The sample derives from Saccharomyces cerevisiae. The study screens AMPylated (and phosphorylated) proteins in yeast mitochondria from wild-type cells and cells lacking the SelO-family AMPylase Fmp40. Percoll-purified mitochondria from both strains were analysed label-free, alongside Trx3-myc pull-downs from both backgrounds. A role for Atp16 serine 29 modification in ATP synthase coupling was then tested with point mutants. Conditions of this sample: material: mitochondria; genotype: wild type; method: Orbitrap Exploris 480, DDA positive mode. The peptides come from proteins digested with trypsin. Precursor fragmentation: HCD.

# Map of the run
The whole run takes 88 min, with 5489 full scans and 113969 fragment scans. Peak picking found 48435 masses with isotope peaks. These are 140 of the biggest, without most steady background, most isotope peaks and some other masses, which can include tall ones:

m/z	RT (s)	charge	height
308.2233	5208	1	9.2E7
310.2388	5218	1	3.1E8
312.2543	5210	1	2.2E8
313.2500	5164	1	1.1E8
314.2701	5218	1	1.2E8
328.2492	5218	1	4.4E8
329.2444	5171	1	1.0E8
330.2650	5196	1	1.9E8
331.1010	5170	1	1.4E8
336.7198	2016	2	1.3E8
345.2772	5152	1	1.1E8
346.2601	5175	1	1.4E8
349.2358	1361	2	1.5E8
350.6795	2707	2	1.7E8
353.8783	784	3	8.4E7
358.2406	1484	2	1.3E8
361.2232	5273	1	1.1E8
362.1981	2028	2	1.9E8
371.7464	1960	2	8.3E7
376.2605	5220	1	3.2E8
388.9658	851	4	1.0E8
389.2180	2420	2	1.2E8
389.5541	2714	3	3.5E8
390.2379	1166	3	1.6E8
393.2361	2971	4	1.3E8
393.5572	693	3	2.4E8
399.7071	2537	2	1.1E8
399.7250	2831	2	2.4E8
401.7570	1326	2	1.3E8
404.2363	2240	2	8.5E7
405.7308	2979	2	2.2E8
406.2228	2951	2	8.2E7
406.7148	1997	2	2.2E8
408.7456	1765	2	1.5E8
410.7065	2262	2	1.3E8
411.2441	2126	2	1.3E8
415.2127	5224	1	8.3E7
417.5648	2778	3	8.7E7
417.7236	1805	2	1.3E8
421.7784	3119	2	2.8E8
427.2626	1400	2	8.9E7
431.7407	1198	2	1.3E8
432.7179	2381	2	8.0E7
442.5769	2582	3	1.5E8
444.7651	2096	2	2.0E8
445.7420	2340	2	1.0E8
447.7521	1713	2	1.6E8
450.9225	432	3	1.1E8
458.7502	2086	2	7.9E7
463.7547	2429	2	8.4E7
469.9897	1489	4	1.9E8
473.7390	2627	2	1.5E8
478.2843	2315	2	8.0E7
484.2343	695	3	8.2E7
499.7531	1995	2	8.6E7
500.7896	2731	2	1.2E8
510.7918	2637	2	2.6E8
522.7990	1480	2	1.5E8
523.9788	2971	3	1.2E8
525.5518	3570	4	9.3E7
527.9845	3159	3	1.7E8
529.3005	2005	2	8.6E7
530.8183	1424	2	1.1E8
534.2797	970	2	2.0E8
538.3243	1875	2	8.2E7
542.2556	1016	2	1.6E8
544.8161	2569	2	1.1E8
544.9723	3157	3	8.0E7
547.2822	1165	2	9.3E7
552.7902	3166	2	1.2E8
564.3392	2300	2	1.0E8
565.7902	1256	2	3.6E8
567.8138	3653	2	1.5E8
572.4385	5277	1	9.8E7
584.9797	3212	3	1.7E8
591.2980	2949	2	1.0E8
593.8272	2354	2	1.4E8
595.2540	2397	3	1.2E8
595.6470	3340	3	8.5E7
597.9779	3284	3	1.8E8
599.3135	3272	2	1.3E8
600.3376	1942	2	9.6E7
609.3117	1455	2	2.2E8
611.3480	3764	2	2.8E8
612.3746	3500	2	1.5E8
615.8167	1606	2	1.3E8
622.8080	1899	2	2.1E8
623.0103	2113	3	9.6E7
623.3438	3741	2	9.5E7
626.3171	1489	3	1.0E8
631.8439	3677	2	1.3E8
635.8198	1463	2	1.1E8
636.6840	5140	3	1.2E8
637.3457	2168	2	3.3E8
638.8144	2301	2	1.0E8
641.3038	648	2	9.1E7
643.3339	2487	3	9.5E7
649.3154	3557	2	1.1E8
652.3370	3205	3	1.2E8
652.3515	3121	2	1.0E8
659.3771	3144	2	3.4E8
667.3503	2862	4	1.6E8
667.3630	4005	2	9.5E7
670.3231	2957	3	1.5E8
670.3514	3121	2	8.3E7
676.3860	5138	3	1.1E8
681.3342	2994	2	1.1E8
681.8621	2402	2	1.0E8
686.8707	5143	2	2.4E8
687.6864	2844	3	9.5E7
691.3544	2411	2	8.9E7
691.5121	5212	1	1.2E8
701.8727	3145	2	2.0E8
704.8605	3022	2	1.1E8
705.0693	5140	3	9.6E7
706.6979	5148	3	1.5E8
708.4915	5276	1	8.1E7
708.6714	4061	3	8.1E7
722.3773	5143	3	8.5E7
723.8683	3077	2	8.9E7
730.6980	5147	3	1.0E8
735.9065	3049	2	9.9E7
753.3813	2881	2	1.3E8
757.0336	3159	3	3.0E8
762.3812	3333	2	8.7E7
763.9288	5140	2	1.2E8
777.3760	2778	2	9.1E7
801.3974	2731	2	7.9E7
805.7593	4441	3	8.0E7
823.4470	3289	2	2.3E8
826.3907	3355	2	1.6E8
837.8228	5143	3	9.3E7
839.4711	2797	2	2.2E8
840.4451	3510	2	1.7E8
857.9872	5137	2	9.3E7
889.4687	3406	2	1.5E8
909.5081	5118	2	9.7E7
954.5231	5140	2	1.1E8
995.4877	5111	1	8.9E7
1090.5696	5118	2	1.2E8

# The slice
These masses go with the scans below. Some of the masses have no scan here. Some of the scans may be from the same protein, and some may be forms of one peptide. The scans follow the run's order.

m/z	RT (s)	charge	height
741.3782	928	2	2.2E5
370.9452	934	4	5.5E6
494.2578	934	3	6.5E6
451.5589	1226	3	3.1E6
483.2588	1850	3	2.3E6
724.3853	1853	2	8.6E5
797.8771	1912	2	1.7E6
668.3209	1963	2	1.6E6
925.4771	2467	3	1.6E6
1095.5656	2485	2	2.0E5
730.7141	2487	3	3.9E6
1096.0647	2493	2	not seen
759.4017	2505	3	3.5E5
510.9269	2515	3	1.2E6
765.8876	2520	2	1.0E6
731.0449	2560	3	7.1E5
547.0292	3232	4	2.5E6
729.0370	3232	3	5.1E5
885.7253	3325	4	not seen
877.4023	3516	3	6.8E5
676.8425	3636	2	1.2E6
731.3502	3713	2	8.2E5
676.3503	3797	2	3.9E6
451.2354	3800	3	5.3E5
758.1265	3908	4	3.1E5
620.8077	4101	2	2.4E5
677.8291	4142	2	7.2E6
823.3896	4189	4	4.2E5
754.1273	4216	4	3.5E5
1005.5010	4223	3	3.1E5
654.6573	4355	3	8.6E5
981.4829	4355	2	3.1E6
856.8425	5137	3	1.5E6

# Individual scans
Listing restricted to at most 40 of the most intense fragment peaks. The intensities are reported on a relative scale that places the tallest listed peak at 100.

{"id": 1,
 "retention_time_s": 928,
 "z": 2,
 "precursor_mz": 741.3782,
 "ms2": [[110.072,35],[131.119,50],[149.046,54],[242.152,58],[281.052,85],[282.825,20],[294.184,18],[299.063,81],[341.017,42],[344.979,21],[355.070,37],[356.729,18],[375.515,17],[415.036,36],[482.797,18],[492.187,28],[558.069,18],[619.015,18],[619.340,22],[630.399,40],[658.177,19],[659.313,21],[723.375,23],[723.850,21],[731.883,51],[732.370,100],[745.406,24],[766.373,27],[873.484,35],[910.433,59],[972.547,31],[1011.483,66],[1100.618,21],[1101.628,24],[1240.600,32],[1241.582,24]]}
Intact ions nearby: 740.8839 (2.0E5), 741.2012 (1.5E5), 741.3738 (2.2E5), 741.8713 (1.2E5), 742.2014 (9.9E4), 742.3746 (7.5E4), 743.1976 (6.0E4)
Interpreted peaks: 110.07 -> imm(H), 492.19 -> b4-NH3, 619.34 -> y10++, 630.40 -> y5, 659.31 -> b11-NH3++, 731.88 -> parent-H2O++, 732.37 -> parent-NH3++, 873.48 -> y7, 972.55 -> y8, 1100.62 -> y9, 1101.63 -> y9 iso1
Ranked matches:
#1 QDHQVQDLVDRK isolated at M+1, moderate, 80%
#2 Q(deam)DHQVQDLVDRK, very weak, 5%
Protein: MICOS complex subunit MIC12 (MIC12, P38341)

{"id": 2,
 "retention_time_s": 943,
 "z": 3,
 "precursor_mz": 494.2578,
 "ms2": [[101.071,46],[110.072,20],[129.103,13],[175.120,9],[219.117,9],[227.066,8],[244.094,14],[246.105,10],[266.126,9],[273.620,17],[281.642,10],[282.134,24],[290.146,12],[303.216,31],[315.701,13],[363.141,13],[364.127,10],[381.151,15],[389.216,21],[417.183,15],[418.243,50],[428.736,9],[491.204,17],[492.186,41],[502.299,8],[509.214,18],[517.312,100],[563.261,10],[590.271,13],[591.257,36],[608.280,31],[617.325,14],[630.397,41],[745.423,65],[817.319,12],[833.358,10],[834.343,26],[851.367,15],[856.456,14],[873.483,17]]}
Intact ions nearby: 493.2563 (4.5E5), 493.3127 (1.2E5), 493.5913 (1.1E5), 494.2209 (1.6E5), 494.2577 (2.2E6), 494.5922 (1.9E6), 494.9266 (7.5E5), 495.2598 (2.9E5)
Interpreted peaks: 101.07 -> a1, 110.07 -> imm(H), 129.10 -> y1-H2O, 227.07 -> b2-NH3, 244.09 -> b2, 246.11 -> b4-H2O++, 266.13 -> internal HQ, 303.22 -> y2, 315.70 -> y5++, 363.14 -> b3-H2O, 364.13 -> b3-NH3, 381.15 -> b3, 417.18 -> b7-H2O++, 418.24 -> y3, 428.74 -> y7-NH3++, 491.20 -> b4-H2O, 492.19 -> b4-NH3, 509.21 -> b4, 517.31 -> y4, 590.27 -> b5-H2O, 591.26 -> b5-NH3, 608.28 -> b5, 630.40 -> y5, 745.42 -> y6, 833.36 -> b7-H2O, 834.34 -> b7-NH3, 851.37 -> b7, 856.46 -> y7-NH3, 873.48 -> y7
Ranked matches:
#1 QDHQVQDLVDRK, very strong, 99%
Protein: MICOS complex subunit MIC12 (MIC12, P38341)

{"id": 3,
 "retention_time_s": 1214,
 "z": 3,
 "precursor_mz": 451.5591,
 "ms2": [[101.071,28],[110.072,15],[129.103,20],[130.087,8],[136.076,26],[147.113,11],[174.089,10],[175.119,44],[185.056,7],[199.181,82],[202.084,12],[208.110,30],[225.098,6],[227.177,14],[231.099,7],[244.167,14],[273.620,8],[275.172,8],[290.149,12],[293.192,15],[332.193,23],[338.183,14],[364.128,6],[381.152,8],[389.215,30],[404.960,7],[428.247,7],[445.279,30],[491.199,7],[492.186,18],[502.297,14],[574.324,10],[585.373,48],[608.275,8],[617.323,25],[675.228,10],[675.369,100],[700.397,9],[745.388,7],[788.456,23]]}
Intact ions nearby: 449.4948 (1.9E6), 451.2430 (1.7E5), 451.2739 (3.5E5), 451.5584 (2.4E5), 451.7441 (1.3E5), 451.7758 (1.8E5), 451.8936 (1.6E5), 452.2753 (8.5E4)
Against scan 2, the neutral mass is about 128.10 Da lighter. The peaks in common include that scan's b3 and b5. Shifted by that mass: scan 2's y2 to 175.12 (y1 here), y3 to 290.15 (y2 here), y4 to 389.22 (y3 here), y5 to 502.30 (y4 here), y6 to 617.32 (y5 here).
Interpreted peaks: 101.07 -> a1, 110.07 -> imm(H), 175.12 -> y1, 290.15 -> y2, 364.13 -> b3-NH3, 381.15 -> b3, 389.22 -> y3, 491.20 -> b4-H2O, 492.19 -> b4-NH3, 502.30 -> y4, 608.28 -> b5, 617.32 -> y5, 745.39 -> y6
Ranked matches:
#1 QDHQVQDLVDR, very strong, 99%
Protein: MICOS complex subunit MIC12 (MIC12, P38341)

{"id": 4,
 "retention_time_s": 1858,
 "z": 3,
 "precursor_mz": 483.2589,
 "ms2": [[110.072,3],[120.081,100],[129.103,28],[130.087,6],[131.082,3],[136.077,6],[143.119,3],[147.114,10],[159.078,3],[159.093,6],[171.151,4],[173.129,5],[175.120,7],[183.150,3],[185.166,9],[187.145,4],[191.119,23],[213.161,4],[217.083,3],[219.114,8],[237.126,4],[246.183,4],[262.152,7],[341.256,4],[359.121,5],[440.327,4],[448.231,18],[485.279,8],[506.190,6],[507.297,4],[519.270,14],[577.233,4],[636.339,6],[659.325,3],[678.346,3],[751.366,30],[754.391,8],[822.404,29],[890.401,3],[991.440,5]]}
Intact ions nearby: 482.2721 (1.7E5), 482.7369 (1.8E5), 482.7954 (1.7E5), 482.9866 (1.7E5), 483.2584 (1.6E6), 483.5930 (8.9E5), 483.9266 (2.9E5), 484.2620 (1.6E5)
Interpreted peaks: 159.09 -> imm(W), 175.12 -> y1, 262.15 -> y2, 341.26 -> b3, 440.33 -> b4, 448.23 -> y3, 519.27 -> y4, 659.33 -> y6-H2O
Ranked matches:
#1 KLVVTDDGTAWSR, very strong, 99%
Protein: MICOS complex subunit MIC12 (MIC12, P38341)

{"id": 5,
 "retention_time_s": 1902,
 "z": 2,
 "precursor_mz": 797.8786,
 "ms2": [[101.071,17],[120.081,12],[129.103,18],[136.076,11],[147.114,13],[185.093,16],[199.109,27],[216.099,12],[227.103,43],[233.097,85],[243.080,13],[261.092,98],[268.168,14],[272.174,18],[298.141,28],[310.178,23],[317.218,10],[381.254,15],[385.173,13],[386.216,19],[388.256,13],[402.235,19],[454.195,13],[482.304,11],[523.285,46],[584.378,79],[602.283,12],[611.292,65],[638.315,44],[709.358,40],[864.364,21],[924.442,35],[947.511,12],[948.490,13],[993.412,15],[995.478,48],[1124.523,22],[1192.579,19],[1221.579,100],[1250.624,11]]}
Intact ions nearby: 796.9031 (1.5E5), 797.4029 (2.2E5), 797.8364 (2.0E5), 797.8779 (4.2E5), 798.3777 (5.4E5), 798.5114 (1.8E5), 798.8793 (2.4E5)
Interpreted peaks: 101.07 -> imm(Q), 129.10 -> y1-H2O, 136.08 -> imm(Y), 147.11 -> y1, 199.11 -> internal PE-CO, 216.10 -> internal SQ, 227.10 -> internal PE, 233.10 -> a2, 243.08 -> b2-H2O, 261.09 -> b2, 298.14 -> internal PEA, 310.18 -> y2, 385.17 -> internal PEAS, 523.29 -> y5, 602.28 -> y12-H2O++, 611.29 -> y12++, 638.32 -> y6, 709.36 -> y7, 924.44 -> y9, 995.48 -> y10, 1124.52 -> y11, 1221.58 -> y12
Ranked matches:
#1 EMIPEASQAN(deam)GGVYK, very strong, 99%
Protein: D-2-hydroxyglutarate--pyruvate transhydrogenase DLD2 (DLD2, P46681)

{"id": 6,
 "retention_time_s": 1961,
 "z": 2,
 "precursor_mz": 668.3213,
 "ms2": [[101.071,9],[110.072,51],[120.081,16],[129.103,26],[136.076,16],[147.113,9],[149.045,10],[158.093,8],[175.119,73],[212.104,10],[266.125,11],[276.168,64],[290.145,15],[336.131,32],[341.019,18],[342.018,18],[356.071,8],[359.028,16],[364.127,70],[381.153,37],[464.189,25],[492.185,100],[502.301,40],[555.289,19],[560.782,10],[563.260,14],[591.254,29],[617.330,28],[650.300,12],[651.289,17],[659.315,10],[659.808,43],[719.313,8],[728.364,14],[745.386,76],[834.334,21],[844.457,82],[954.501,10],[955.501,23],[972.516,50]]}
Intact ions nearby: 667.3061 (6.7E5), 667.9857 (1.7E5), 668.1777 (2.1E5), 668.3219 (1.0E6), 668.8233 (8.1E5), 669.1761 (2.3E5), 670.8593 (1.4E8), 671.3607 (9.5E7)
Against scan 3, the neutral mass is about 17.03 Da lighter. The peaks in common include scan 3's y1, y2, y4, y5 and y6. Shifted by that mass: that scan's b3 to 364.13, b5 to 591.25.
Interpreted peaks: 101.07 -> imm(Q), 110.07 -> imm(H), 158.09 -> y1-NH3, 175.12 -> y1, 266.13 -> internal HQ, 290.15 -> y2, 336.13 -> a3, 364.13 -> b3, 381.15 -> internal DHQ, 464.19 -> a4, 492.19 -> b4, 502.30 -> y4, 555.29 -> y9++, 563.26 -> a5, 591.25 -> b5, 617.33 -> y5, 659.32 -> parent-H2O++, 659.81 -> parent-NH3++, 719.31 -> b6, 728.36 -> y6-NH3, 745.39 -> y6, 834.33 -> b7, 844.46 -> y7, 954.50 -> y8-H2O, 972.52 -> y8
Ranked matches:
#1 (pyro)-QDHQVQDLVDR, very strong, 99%
Protein: MICOS complex subunit MIC12 (MIC12, P38341)

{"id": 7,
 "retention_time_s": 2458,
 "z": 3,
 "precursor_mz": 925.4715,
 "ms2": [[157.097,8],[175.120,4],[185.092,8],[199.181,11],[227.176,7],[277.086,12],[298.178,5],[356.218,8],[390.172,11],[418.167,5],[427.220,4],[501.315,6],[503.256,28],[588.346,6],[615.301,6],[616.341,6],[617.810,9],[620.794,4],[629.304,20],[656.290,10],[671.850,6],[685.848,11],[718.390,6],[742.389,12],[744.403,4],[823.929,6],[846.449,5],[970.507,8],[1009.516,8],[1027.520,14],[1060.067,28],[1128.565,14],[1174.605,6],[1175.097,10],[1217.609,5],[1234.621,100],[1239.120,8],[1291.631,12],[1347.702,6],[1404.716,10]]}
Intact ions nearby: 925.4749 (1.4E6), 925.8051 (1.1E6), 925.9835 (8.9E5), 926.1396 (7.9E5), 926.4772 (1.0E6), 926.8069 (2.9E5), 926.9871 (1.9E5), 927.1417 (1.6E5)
Interpreted peaks: 157.10 -> a2, 175.12 -> y1, 185.09 -> b2, 199.18 -> internal IL-CO, 227.18 -> internal IL, 298.18 -> b3, 427.22 -> b4, 501.32 -> y4, 616.34 -> y5, 620.79 -> b11-NH3++, 629.30 -> b11++, 656.29 -> b6, 685.85 -> b12++, 742.39 -> b13++, 744.40 -> y6, 823.93 -> b14++, 970.51 -> y8, 1009.52 -> y9-H2O, 1027.52 -> y9, 1060.07 -> y18++, 1128.57 -> y10, 1174.61 -> y20++, 1175.10 -> y20++ iso1, 1234.62 -> b22-H2O++, 1239.12 -> y21++, 1291.63 -> y11, 1404.72 -> y12
Ranked matches:
#1 SPLENDPNRPHILYTGPEQDIVNR, very strong, 99%
Protein: NADH kinase POS5, mitochondrial (POS5, Q06892)

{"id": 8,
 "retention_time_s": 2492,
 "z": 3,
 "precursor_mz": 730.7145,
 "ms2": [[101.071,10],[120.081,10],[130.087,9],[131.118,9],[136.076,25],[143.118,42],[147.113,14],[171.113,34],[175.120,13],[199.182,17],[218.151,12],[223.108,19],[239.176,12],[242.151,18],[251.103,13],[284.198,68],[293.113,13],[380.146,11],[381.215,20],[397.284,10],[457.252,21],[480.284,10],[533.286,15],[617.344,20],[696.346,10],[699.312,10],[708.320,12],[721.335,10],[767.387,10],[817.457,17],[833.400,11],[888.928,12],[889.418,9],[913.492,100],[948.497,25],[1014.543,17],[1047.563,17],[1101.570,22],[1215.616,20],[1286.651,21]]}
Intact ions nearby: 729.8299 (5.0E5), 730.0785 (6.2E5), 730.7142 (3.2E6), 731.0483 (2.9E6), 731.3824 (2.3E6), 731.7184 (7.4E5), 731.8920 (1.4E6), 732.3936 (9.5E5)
Interpreted peaks: 101.07 -> imm(Q), 130.09 -> y1-NH3, 136.08 -> imm(Y), 143.12 -> a2, 147.11 -> y1, 171.11 -> b2, 218.15 -> y2, 223.11 -> internal SY-CO, 242.15 -> internal LQ, 251.10 -> internal SY, 284.20 -> b3, 293.11 -> internal YE, 380.15 -> internal SYE, 381.22 -> y3, 397.28 -> b4, 457.25 -> y8++, 480.28 -> y4, 533.29 -> internal PAQHV, 617.34 -> y5, 696.35 -> internal PAQHVY, 833.40 -> y15++, 913.49 -> y8, 1014.54 -> y9, 1101.57 -> y10, 1215.62 -> y11, 1286.65 -> y12
Ranked matches:
#1 GLILQSYEANSTPAQHVYAK, very strong, 99%
Protein: NAD-dependent malic enzyme, mitochondrial (MAE1, P36013)

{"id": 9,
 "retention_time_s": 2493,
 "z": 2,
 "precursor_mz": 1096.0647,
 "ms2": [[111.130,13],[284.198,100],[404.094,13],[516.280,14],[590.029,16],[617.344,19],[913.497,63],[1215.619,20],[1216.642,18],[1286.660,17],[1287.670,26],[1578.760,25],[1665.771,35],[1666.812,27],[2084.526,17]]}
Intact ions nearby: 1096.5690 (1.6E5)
Interpreted peaks: 284.20 -> b3, 617.34 -> y5, 913.50 -> y8, 1215.62 -> y11, 1286.66 -> y12, 1287.67 -> y12 iso1, 1578.76 -> y14
Ranked matches:
#1 GLILQSYEANSTPAQHVYAK isolated at M+1, moderate, 80%
#2 GLILQ(deam)SYEANSTPAQHVYAK, very weak, 10%
Protein: NAD-dependent malic enzyme, mitochondrial (MAE1, P36013)

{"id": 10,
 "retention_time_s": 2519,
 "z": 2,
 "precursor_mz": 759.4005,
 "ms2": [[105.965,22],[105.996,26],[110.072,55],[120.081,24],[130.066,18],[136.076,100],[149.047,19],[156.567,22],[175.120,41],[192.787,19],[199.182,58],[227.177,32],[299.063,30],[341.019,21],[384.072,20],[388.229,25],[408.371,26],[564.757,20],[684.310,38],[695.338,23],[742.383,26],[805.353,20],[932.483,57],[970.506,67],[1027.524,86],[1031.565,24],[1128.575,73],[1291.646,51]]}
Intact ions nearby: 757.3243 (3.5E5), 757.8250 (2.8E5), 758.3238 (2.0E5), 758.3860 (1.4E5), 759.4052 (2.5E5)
Against scan 7, this peptide measures about 1256.61 Da lighter. Shared peaks include that scan's y1, y8, y9, y10 and y11.
Interpreted peaks: 136.08 -> imm(Y), 175.12 -> y1, 199.18 -> a2, 227.18 -> b2, 388.23 -> y3, 970.51 -> y8, 1027.52 -> y9, 1128.58 -> y10, 1291.65 -> y11
Ranked matches:
#1 ILYTGPEQDIVNR, strong, 90%
Protein: NADH kinase POS5, mitochondrial (POS5, Q06892)

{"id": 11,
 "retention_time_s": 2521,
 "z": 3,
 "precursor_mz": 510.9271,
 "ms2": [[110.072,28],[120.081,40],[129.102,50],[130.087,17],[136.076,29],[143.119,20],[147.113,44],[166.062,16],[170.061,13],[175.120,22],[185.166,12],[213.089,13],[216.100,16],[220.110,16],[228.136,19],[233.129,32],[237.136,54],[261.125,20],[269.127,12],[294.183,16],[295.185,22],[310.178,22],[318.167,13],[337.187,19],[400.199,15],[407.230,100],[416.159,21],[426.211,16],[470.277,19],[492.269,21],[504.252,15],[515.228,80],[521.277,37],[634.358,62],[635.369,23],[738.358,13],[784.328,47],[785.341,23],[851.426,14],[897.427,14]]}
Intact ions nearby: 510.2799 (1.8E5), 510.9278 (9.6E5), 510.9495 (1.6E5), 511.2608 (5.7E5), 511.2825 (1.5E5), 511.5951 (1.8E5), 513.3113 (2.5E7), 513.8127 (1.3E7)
Interpreted peaks: 110.07 -> imm(H), 129.10 -> y1-H2O, 130.09 -> y1-NH3, 136.08 -> imm(Y), 147.11 -> y1, 213.09 -> internal DP, 228.14 -> internal LN, 233.13 -> internal PY-CO, 237.14 -> b2, 261.13 -> internal PY, 310.18 -> y2, 400.20 -> b3, 407.23 -> y3, 416.16 -> internal HYD, 504.25 -> y4-NH3, 515.23 -> b4, 521.28 -> y4, 634.36 -> y5, 784.33 -> b7
Ranked matches:
#1 VHYDPN(deam)GILNPYK, strong, 95%
Protein: D-2-hydroxyglutarate--pyruvate transhydrogenase DLD2 (DLD2, P46681)

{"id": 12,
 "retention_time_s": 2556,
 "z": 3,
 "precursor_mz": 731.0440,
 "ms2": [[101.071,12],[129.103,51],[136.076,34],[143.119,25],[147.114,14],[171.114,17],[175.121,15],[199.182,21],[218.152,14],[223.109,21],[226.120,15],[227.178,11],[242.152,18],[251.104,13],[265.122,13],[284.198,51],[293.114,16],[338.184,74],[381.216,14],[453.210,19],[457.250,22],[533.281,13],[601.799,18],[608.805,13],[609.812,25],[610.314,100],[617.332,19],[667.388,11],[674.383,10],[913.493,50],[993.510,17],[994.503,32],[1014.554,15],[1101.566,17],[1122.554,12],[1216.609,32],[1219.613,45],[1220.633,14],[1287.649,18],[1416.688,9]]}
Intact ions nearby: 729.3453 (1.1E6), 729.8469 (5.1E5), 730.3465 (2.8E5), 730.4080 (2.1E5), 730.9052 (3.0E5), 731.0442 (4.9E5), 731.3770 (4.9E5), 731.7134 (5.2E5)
Relative to scan 8, the neutral mass is about 0.99 Da heavier. Shared peaks include scan 8's b3, y1, y2, y3, y8, y8++, y9 and y10. Shifted by that mass: that scan's y11 to 1216.61, y12 to 1287.65.
Interpreted peaks: 101.07 -> imm(Q), 129.10 -> y1-H2O, 136.08 -> imm(Y), 143.12 -> a2, 147.11 -> y1, 171.11 -> b2, 218.15 -> y2, 284.20 -> b3, 381.22 -> y3, 457.25 -> y8++, 608.81 -> y11++, 913.49 -> y8, 1014.55 -> y9, 1101.57 -> y10, 1216.61 -> y11, 1287.65 -> y12, 1416.69 -> y13
Ranked matches:
#1 GLILQSYEAN(deam)STPAQHVYAK, very strong, 99%
Protein: NAD-dependent malic enzyme, mitochondrial (MAE1, P36013)

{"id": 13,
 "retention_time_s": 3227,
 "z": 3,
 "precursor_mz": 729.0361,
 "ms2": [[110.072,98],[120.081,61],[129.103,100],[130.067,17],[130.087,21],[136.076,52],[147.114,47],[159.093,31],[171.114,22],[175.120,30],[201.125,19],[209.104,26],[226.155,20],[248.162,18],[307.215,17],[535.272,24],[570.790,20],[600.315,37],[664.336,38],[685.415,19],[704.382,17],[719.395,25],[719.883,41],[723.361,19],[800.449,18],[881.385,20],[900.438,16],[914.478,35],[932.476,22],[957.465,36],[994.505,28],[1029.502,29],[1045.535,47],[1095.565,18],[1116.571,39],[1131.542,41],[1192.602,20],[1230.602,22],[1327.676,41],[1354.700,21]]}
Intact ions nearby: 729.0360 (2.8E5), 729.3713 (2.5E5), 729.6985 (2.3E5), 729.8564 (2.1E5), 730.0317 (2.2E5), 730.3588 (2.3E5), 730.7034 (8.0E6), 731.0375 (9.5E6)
Interpreted peaks: 110.07 -> imm(H), 120.08 -> imm(F), 175.12 -> y1, 535.27 -> b10++, 570.79 -> b11++, 685.42 -> y5, 723.36 -> parent-NH3+++, 800.45 -> y6, 932.48 -> b9, 1045.54 -> y8, 1116.57 -> y9
Ranked matches:
#1 KDSNSSIVTHAMNDIFLHR, strong, 90%
Protein: NADH kinase POS5, mitochondrial (POS5, Q06892)

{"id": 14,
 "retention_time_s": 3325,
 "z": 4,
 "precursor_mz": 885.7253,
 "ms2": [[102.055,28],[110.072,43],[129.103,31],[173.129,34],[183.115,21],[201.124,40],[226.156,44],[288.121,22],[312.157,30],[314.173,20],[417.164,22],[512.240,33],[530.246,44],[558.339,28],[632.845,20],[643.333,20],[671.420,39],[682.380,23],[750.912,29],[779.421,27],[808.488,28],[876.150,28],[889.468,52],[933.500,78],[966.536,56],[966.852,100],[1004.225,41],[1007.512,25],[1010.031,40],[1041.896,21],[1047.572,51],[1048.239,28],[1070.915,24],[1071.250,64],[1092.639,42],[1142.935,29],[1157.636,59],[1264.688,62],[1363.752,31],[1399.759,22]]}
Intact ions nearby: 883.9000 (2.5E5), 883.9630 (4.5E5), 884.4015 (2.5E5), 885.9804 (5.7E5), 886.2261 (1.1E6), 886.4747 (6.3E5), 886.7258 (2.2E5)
Interpreted peaks: 102.06 -> imm(E), 110.07 -> imm(H), 173.13 -> a2, 183.12 -> b2-H2O, 201.12 -> b2, 226.16 -> internal PK, 288.12 -> internal SEA, 312.16 -> b3-H2O, 314.17 -> internal AEL, 417.16 -> internal SEAE, 512.24 -> b5-H2O, 530.25 -> b5, 558.34 -> y5, 632.85 -> y12++, 643.33 -> b6, 671.42 -> y6, 682.38 -> y13++, 750.91 -> y14++, 779.42 -> y15++, 808.49 -> y7, 876.15 -> y26+++, 889.47 -> y17++, 933.50 -> y28+++, 966.54 -> y29+++, 1004.23 -> y30+++, 1010.03 -> y20++, 1070.92 -> y32+++, 1071.25 -> y32+++ iso1, 1092.64 -> y10, 1142.94 -> y34+++, 1157.64 -> y23++, 1264.69 -> y12, 1363.75 -> y13, 1399.76 -> y28++
Ranked matches:
#1 LSEAELVGDSPKPVVGAIGYGHVGDGNLHLNVAVR, very strong, 99%
Protein: D-2-hydroxyglutarate--pyruvate transhydrogenase DLD2 (DLD2, P46681)

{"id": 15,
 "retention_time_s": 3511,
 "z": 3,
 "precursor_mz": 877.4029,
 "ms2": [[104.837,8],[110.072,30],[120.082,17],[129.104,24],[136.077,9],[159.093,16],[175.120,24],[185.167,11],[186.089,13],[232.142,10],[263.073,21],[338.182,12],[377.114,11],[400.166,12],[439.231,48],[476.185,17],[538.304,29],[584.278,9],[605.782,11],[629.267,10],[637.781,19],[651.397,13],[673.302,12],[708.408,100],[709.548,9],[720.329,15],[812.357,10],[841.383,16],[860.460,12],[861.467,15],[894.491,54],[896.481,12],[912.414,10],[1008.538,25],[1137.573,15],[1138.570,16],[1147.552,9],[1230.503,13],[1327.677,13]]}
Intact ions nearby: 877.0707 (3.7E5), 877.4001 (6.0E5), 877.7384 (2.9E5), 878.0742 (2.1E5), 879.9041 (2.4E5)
Interpreted peaks: 110.07 -> imm(H), 120.08 -> imm(F), 136.08 -> imm(Y), 159.09 -> imm(W), 175.12 -> y1, 263.07 -> b2, 338.18 -> y2, 439.23 -> y3, 538.30 -> y4, 651.40 -> y5, 708.41 -> y6, 894.49 -> y7, 1008.54 -> y8, 1137.57 -> y9, 1138.57 -> y9 iso1
Ranked matches:
#1 M(ox)DMVAVHEFSAGAMENWGLVTYR, moderate, 65%
#2 MDM(ox)VAVHEFSAGAMENWGLVTYR, very weak, 15%
#3 MDMVAVHEFSAGAM(ox)ENWGLVTYR, very weak, 10%
Protein: Alanine/arginine aminopeptidase (AAP1, P37898)

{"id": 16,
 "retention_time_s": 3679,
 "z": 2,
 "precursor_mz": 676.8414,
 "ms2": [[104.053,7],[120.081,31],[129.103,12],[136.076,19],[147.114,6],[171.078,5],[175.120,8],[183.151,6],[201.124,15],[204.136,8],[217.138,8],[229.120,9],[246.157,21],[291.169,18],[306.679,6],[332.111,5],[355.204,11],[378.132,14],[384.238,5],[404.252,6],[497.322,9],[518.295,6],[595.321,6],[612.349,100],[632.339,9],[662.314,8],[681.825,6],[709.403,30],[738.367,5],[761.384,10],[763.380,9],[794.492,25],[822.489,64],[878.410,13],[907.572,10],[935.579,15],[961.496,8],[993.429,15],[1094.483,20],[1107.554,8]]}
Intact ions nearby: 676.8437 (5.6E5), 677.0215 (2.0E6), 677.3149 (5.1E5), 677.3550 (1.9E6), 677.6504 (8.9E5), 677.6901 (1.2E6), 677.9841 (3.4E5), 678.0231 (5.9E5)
Interpreted peaks: 136.08 -> imm(Y), 175.12 -> y1, 201.12 -> a2, 229.12 -> b2, 246.16 -> y2, 662.31 -> y6, 761.38 -> y7, 961.50 -> y9
Ranked matches:
#1 DLYSLVEATN(deam)AR, strong, 85%
#2 anything else, very weak, 15%
Protein: D-2-hydroxyglutarate--pyruvate transhydrogenase DLD2 (DLD2, P46681)

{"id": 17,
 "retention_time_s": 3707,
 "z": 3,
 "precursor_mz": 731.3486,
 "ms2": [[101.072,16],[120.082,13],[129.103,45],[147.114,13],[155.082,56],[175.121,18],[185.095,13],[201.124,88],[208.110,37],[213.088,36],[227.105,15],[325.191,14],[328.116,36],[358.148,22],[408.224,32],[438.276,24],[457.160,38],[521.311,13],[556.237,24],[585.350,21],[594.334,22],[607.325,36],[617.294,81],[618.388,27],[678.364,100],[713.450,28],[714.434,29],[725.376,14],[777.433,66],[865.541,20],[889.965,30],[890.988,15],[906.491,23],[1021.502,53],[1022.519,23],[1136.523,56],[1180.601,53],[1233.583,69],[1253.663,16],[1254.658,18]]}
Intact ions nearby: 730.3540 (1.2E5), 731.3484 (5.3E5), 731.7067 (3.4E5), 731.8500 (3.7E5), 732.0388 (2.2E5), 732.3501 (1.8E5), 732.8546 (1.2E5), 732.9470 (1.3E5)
Interpreted peaks: no ion series assigned
Ranked matches: no reliable match
A peptide near this m/z would explain some peaks: DIPDDEVASMLTR/2 at m/z 731.35, with 175.12 -> y1, 607.33 -> y5, 678.36 -> y6, 777.43 -> y7, 1021.50 -> y9, 1136.52 -> y10, 1233.58 -> y11

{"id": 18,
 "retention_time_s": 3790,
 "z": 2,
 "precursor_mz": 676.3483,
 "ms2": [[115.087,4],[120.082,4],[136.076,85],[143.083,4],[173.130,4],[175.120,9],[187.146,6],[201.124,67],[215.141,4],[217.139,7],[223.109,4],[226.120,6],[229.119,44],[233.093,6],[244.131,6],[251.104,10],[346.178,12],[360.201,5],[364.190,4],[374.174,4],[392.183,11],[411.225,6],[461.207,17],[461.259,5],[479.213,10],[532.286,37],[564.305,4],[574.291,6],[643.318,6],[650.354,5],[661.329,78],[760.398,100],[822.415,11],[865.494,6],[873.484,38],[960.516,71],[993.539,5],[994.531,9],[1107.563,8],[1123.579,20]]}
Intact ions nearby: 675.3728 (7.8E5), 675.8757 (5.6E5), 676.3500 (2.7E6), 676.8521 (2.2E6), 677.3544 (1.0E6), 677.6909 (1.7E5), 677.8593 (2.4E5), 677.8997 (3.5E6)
Relative to scan 16, the neutral mass is about 0.99 Da lighter. Recurring here: scan 16's b2 and y1. Moved by the same mass: scan 16's y6 to 661.33, y7 to 760.40, y9 to 960.52.
Interpreted peaks: 136.08 -> imm(Y), 175.12 -> y1, 201.12 -> a2, 223.11 -> internal YS-CO, 229.12 -> b2, 233.09 -> internal YS-H2O, 251.10 -> internal YS, 360.20 -> y3, 364.19 -> a3, 374.17 -> b3-H2O, 392.18 -> b3, 461.21 -> b4-H2O, 479.21 -> b4, 532.29 -> y5, 574.29 -> b5-H2O, 643.32 -> y6-H2O, 661.33 -> y6, 760.40 -> y7, 873.48 -> y8, 960.52 -> y9, 1123.58 -> y10
Ranked matches:
#1 DLYSLVEATNAR, very strong, 99%
Protein: D-2-hydroxyglutarate--pyruvate transhydrogenase DLD2 (DLD2, P46681)

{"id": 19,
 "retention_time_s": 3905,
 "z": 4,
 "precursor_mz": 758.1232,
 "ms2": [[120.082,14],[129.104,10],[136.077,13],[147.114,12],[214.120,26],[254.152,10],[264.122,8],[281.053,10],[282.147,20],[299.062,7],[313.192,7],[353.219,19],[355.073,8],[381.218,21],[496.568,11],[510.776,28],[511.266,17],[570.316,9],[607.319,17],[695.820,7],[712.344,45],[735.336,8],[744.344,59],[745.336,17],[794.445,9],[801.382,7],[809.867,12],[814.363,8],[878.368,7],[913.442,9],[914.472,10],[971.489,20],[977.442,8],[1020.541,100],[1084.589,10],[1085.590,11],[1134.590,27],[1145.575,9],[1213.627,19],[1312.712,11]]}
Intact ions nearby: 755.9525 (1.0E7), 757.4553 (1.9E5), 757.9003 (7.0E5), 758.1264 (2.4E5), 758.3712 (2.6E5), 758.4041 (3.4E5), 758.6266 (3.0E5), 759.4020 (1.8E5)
Interpreted peaks: 136.08 -> imm(Y), 496.57 -> y13+++, 607.32 -> b12++, 695.82 -> y12++, 712.34 -> y13-CH4SO++, 735.34 -> y13-H2O++, 744.34 -> y13++, 801.38 -> b8, 809.87 -> y14++, 814.36 -> y7-CH4SO, 878.37 -> y7, 913.44 -> y8-CH4SO, 914.47 -> b9, 971.49 -> b10, 977.44 -> y8, 1084.59 -> b11, 1085.59 -> b11 iso1, 1213.63 -> b12, 1312.71 -> b13
Ranked matches:
#1 YGSLHGSVLGLEVVMPN(deam)GQIVNSM(ox)HSMR, weak, 50%
#2 YGSLHGSVLGLEVVMPN(deam)GQIVNSMHSM(ox)R, very weak, 30%
#3 anything else, very weak, 20%
Protein: D-2-hydroxyglutarate--pyruvate transhydrogenase DLD2 (DLD2, P46681)

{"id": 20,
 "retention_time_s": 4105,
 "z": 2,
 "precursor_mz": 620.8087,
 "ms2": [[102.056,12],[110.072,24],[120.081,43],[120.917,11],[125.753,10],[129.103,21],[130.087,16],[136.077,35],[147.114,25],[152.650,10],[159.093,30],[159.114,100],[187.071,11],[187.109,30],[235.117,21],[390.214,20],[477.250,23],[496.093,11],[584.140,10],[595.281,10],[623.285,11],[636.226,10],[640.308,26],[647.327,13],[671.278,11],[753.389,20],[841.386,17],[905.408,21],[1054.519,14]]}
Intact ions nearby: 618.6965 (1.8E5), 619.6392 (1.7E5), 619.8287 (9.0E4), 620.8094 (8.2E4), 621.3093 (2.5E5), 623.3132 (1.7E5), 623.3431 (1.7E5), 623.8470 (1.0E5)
Interpreted peaks: 129.10 -> y1-H2O, 130.09 -> y1-NH3, 136.08 -> imm(Y), 147.11 -> y1, 159.09 -> imm(W), 159.11 -> a2, 187.11 -> b2, 390.21 -> y3, 477.25 -> y4, 623.29 -> y5-NH3, 640.31 -> y5, 753.39 -> y6, 1054.52 -> y8
Ranked matches:
#1 SVDWIYSWGK, very strong, 99%
Protein: MICOS complex subunit MIC12 (MIC12, P38341)

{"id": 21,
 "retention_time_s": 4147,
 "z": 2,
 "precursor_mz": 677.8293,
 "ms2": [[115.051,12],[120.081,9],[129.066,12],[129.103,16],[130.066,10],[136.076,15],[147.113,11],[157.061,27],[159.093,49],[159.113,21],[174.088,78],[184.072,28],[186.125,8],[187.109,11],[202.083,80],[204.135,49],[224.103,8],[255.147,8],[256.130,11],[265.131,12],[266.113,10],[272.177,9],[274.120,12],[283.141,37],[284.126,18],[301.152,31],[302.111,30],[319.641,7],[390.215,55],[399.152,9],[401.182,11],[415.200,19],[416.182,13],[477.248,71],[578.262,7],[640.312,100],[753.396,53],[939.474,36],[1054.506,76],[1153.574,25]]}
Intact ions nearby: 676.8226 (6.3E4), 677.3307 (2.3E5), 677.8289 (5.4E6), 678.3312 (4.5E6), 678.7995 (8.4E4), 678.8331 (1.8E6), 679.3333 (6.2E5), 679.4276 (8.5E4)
Against scan 20, the neutral mass is about 114.04 Da heavier. Recurring here: that scan's y1, y3, y4, y5, y6 and y8. Moved by the same mass: that scan's b2 to 301.15 (b3 here).
Interpreted peaks: 129.10 -> y1-H2O, 136.08 -> imm(Y), 147.11 -> y1, 159.09 -> imm(W), 174.09 -> a2, 184.07 -> b2-H2O, 186.13 -> y2-H2O, 187.11 -> y2-NH3, 202.08 -> b2, 204.14 -> y2, 274.12 -> internal SW, 283.14 -> b3-H2O, 284.13 -> b3-NH3, 301.15 -> b3, 390.22 -> y3, 399.15 -> b4-NH3, 401.18 -> internal VDW, 415.20 -> internal DWI, 416.18 -> b4, 477.25 -> y4, 578.26 -> internal DWIY, 640.31 -> y5, 753.40 -> y6, 939.47 -> y7, 1054.51 -> y8, 1153.57 -> y9
Ranked matches:
#1 NSVDWIYSWGK, very strong, 99%
Protein: MICOS complex subunit MIC12 (MIC12, P38341)

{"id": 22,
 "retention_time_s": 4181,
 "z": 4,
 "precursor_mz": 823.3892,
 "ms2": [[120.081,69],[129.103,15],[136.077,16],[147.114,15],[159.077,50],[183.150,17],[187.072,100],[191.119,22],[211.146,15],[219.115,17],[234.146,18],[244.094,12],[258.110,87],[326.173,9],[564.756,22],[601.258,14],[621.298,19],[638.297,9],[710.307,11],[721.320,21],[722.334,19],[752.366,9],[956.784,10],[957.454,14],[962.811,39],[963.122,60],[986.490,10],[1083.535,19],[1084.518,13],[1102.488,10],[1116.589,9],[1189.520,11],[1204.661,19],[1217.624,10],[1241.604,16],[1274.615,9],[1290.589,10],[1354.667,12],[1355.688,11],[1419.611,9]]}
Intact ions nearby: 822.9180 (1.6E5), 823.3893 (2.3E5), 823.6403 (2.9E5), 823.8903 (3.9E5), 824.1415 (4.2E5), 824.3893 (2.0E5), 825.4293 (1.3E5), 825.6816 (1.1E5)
Interpreted peaks: 120.08 -> imm(F), 129.10 -> y1-H2O, 136.08 -> imm(Y), 147.11 -> y1, 159.08 -> a2, 183.15 -> internal PL-CO, 187.07 -> b2, 191.12 -> internal AF-CO, 211.15 -> internal PL, 219.12 -> internal AF, 234.15 -> y2, 258.11 -> b3, 601.26 -> y5, 710.31 -> y13++, 721.32 -> internal PLEDEH, 1083.54 -> y19++, 1102.49 -> y10, 1189.52 -> y11, 1419.61 -> y13
Ranked matches:
#1 DAAFPLEDEHPFYILIETSGSNKDHDDSK, strong, 90%
Protein: D-2-hydroxyglutarate--pyruvate transhydrogenase DLD2 (DLD2, P46681)

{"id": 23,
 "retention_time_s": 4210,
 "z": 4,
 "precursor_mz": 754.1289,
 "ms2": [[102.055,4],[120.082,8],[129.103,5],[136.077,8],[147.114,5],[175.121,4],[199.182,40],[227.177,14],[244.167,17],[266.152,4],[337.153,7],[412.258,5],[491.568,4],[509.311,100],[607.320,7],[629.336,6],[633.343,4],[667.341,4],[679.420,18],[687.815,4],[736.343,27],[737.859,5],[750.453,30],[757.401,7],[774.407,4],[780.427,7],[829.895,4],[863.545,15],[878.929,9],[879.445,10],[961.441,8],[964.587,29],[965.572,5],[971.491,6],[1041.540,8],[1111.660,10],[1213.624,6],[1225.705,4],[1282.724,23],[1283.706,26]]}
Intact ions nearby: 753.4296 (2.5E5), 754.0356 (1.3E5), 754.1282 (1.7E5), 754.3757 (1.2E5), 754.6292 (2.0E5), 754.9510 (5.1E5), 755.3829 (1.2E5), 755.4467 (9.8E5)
Interpreted peaks: 102.06 -> imm(E), 136.08 -> imm(Y), 175.12 -> y1, 607.32 -> b12++, 687.82 -> y12++, 736.34 -> y13++, 961.44 -> y8, 971.49 -> b10, 1213.62 -> b12
Ranked matches:
#1 YGSLHGSVLGLEVVMPN(deam)GQIVNSMHSMR, very weak, 30%
#2 anything else, moderate, 70%
Protein: D-2-hydroxyglutarate--pyruvate transhydrogenase DLD2 (DLD2, P46681), if the peptide is right

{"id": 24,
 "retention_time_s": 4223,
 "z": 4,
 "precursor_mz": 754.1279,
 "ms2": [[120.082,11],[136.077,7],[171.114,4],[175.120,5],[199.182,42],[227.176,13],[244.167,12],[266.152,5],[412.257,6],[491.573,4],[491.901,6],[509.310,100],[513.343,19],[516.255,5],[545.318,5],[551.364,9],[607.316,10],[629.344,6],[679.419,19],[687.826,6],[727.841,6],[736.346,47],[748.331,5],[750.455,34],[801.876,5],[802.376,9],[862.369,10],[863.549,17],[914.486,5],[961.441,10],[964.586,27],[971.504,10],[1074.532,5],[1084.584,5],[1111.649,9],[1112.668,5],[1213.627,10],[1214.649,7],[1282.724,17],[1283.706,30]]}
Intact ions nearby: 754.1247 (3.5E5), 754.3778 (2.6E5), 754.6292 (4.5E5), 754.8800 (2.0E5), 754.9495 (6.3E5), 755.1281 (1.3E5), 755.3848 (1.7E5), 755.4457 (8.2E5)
Interpreted peaks: 136.08 -> imm(Y), 175.12 -> y1, 607.32 -> b12++, 687.83 -> y12++, 727.84 -> y13-NH3++, 736.35 -> y13++, 748.33 -> y6, 801.88 -> y14++, 802.38 -> y14++ iso1, 862.37 -> y7, 914.49 -> b9, 961.44 -> y8, 971.50 -> b10, 1074.53 -> y9, 1084.58 -> b11, 1213.63 -> b12
Ranked matches:
#1 YGSLHGSVLGLEVVMPN(deam)GQIVNSMHSMR, strong, 85%
#2 anything else, very weak, 15%
Protein: D-2-hydroxyglutarate--pyruvate transhydrogenase DLD2 (DLD2, P46681)

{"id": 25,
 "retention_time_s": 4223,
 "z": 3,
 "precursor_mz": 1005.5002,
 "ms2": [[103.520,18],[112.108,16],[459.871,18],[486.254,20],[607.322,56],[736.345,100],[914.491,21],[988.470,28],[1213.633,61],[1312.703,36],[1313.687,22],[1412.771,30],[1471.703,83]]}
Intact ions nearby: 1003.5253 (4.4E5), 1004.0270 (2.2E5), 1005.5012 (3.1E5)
Interpreted peaks: 486.25 -> b10++, 607.32 -> b12++, 736.35 -> y13++, 914.49 -> b9, 1213.63 -> b12, 1312.70 -> b13, 1471.70 -> y13
Ranked matches:
#1 YGSLHGSVLGLEVVMPN(deam)GQIVNSMHSMR isolated at M+1, weak, 45%
#2 YGSLHGSVLGLEVVMPNGQIVN(deam)SMHSMR isolated at M+1, very weak, 10%
#3 anything else, weak, 45%
Protein: D-2-hydroxyglutarate--pyruvate transhydrogenase DLD2 (DLD2, P46681), if the peptide is right

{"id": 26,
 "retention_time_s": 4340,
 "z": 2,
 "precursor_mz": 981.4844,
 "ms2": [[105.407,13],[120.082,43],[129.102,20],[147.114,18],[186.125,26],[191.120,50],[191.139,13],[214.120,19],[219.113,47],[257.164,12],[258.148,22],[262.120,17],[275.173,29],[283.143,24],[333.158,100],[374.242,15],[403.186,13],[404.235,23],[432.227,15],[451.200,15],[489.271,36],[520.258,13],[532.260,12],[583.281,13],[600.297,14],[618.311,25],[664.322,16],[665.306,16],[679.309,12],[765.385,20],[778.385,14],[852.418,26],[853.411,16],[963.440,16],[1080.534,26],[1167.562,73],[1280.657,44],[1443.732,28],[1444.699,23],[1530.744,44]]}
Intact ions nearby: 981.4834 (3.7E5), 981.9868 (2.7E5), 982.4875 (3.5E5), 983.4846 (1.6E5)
Interpreted peaks: 120.08 -> imm(F), 129.10 -> y1-H2O, 147.11 -> y1, 186.13 -> internal NV-CO, 191.12 -> a2, 214.12 -> internal NV, 219.11 -> b2, 257.16 -> y2-H2O, 258.15 -> y2-NH3, 262.12 -> internal FN, 275.17 -> y2, 333.16 -> b3, 374.24 -> y3, 403.19 -> internal SVES, 404.24 -> a4, 432.23 -> b4, 489.27 -> y4, 532.26 -> y9-NH3++, 600.30 -> y5-H2O, 618.31 -> y5, 664.32 -> b6-H2O, 665.31 -> b6-NH3, 765.39 -> y6, 778.39 -> b7-NH3, 852.42 -> y7, 963.44 -> y8-H2O, 1080.53 -> y9, 1167.56 -> y10, 1280.66 -> y11, 1530.74 -> y13
Ranked matches:
#1 AFNVSYLSVESFEDVQK, very strong, 99%
Protein: D-2-hydroxyglutarate--pyruvate transhydrogenase DLD2 (DLD2, P46681)

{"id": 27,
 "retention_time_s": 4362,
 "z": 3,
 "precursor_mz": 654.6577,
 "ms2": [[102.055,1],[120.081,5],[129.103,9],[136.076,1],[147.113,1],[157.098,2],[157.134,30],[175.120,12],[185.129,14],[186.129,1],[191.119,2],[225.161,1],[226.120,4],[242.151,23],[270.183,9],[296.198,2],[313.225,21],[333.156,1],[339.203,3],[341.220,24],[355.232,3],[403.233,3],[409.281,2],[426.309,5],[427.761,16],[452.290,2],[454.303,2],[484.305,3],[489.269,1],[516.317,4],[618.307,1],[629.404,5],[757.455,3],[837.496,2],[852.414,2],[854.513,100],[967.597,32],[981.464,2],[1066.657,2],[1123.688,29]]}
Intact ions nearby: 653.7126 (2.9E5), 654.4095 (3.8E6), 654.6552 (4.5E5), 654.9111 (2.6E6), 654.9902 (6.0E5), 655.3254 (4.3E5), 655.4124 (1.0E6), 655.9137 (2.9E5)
Same neutral mass as scan 26, in a different charge state and at about the same time. Shared peaks include scan 26's b3, y1, y4, y5 and y7.
Interpreted peaks: 102.06 -> imm(E), 120.08 -> imm(F), 129.10 -> y1-H2O, 136.08 -> imm(Y), 147.11 -> y1, 191.12 -> a2, 333.16 -> b3, 489.27 -> y4, 618.31 -> y5, 852.41 -> y7, 981.46 -> y8
Ranked matches:
#1 AFNVSYLSVESFEDVQK, strong, 90%
Protein: D-2-hydroxyglutarate--pyruvate transhydrogenase DLD2 (DLD2, P46681)

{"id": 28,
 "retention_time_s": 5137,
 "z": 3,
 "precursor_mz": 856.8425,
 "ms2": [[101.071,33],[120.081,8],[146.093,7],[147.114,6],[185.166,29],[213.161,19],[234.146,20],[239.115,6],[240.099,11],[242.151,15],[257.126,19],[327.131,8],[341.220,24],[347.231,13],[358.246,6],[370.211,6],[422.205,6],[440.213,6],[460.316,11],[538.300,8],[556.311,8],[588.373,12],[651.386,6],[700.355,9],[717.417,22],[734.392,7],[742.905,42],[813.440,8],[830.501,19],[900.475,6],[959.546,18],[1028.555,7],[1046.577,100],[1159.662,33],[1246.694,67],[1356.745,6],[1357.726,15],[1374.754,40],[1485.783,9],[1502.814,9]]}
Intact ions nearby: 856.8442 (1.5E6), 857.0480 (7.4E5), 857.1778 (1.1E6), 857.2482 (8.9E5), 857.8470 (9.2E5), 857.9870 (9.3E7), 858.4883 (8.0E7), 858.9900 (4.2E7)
Interpreted peaks: 101.07 -> a1, 120.08 -> imm(F), 147.11 -> y1, 242.15 -> b2, 1028.56 -> b10-H2O
Ranked matches:
#1 QLFIGSEGTIGIITGVSILTVPKPK, weak, 60%
#2 anything else, weak, 40%
Protein: D-2-hydroxyglutarate--pyruvate transhydrogenase DLD2 (DLD2, P46681), if the peptide is right

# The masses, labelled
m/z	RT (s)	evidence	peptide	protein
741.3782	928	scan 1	QDHQVQDLVDRK isolated at M+1 (uncertain)	MIC12
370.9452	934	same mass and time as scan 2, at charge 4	QDHQVQDLVDRK	MIC12
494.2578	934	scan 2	QDHQVQDLVDRK	MIC12
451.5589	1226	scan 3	QDHQVQDLVDR	MIC12
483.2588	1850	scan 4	KLVVTDDGTAWSR	MIC12
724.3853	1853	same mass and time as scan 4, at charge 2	KLVVTDDGTAWSR	MIC12
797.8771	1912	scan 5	EMIPEASQAN(deam)GGVYK	DLD2
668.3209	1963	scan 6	(pyro)-QDHQVQDLVDR	MIC12
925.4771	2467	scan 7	SPLENDPNRPHILYTGPEQDIVNR	POS5
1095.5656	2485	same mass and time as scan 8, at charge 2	GLILQSYEANSTPAQHVYAK	MAE1
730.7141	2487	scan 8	GLILQSYEANSTPAQHVYAK	MAE1
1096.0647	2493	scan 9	GLILQSYEANSTPAQHVYAK isolated at M+1 (uncertain)	MAE1
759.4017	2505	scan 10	ILYTGPEQDIVNR	POS5
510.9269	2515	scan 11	VHYDPN(deam)GILNPYK	DLD2
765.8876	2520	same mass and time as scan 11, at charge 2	VHYDPN(deam)GILNPYK	DLD2
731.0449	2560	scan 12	GLILQSYEAN(deam)STPAQHVYAK	MAE1
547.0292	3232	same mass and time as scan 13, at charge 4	KDSNSSIVTHAMNDIFLHR	POS5
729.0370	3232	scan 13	KDSNSSIVTHAMNDIFLHR	POS5
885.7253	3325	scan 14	LSEAELVGDSPKPVVGAIGYGHVGDGNLHLNVAVR	DLD2
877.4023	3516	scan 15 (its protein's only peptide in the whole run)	M(ox)DMVAVHEFSAGAMENWGLVTYR (site uncertain)	AAP1 (rests on one peptide)
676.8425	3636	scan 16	DLYSLVEATN(deam)AR	DLD2
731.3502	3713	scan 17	not assigned	-
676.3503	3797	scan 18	DLYSLVEATNAR	DLD2
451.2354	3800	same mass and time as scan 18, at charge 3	DLYSLVEATNAR	DLD2
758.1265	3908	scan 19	YGSLHGSVLGLEVVMPN(deam)GQIVNSM(ox)HSMR (site uncertain)	DLD2
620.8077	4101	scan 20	SVDWIYSWGK	MIC12
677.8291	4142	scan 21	NSVDWIYSWGK	MIC12
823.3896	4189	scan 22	DAAFPLEDEHPFYILIETSGSNKDHDDSK	DLD2
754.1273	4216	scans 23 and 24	YGSLHGSVLGLEVVMPN(deam)GQIVNSMHSMR	DLD2
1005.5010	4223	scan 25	YGSLHGSVLGLEVVMPN(deam)GQIVNSMHSMR isolated at M+1 (only a guess)	DLD2, if the peptide is right
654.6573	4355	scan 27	AFNVSYLSVESFEDVQK	DLD2
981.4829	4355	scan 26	AFNVSYLSVESFEDVQK	DLD2
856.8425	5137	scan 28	QLFIGSEGTIGIITGVSILTVPKPK (uncertain)	DLD2, if the peptide is right

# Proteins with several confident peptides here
- Scans 1, 2, 3, 4, 6, 20 and 21: 5 peptides of MICOS complex subunit MIC12 (MIC12, P38341). These scans cover residues 45-56, 67-79 and 95-105 of its 106 residues.
- Scans 5, 11, 14, 16, 18, 19, 22, 24, 26 and 27: 7 peptides of D-2-hydroxyglutarate--pyruvate transhydrogenase DLD2 (DLD2, P46681). These scans cover residues 218-245, 280-296, 329-357, 391-405, 414-460 and 516-528 of its 530 residues. Scans 23, 25 and 28 may belong here too.
- Scans 7, 10 and 13: 3 peptides of NADH kinase POS5, mitochondrial (POS5, Q06892). These scans cover residues 117-140 and 214-232 of its 414 residues.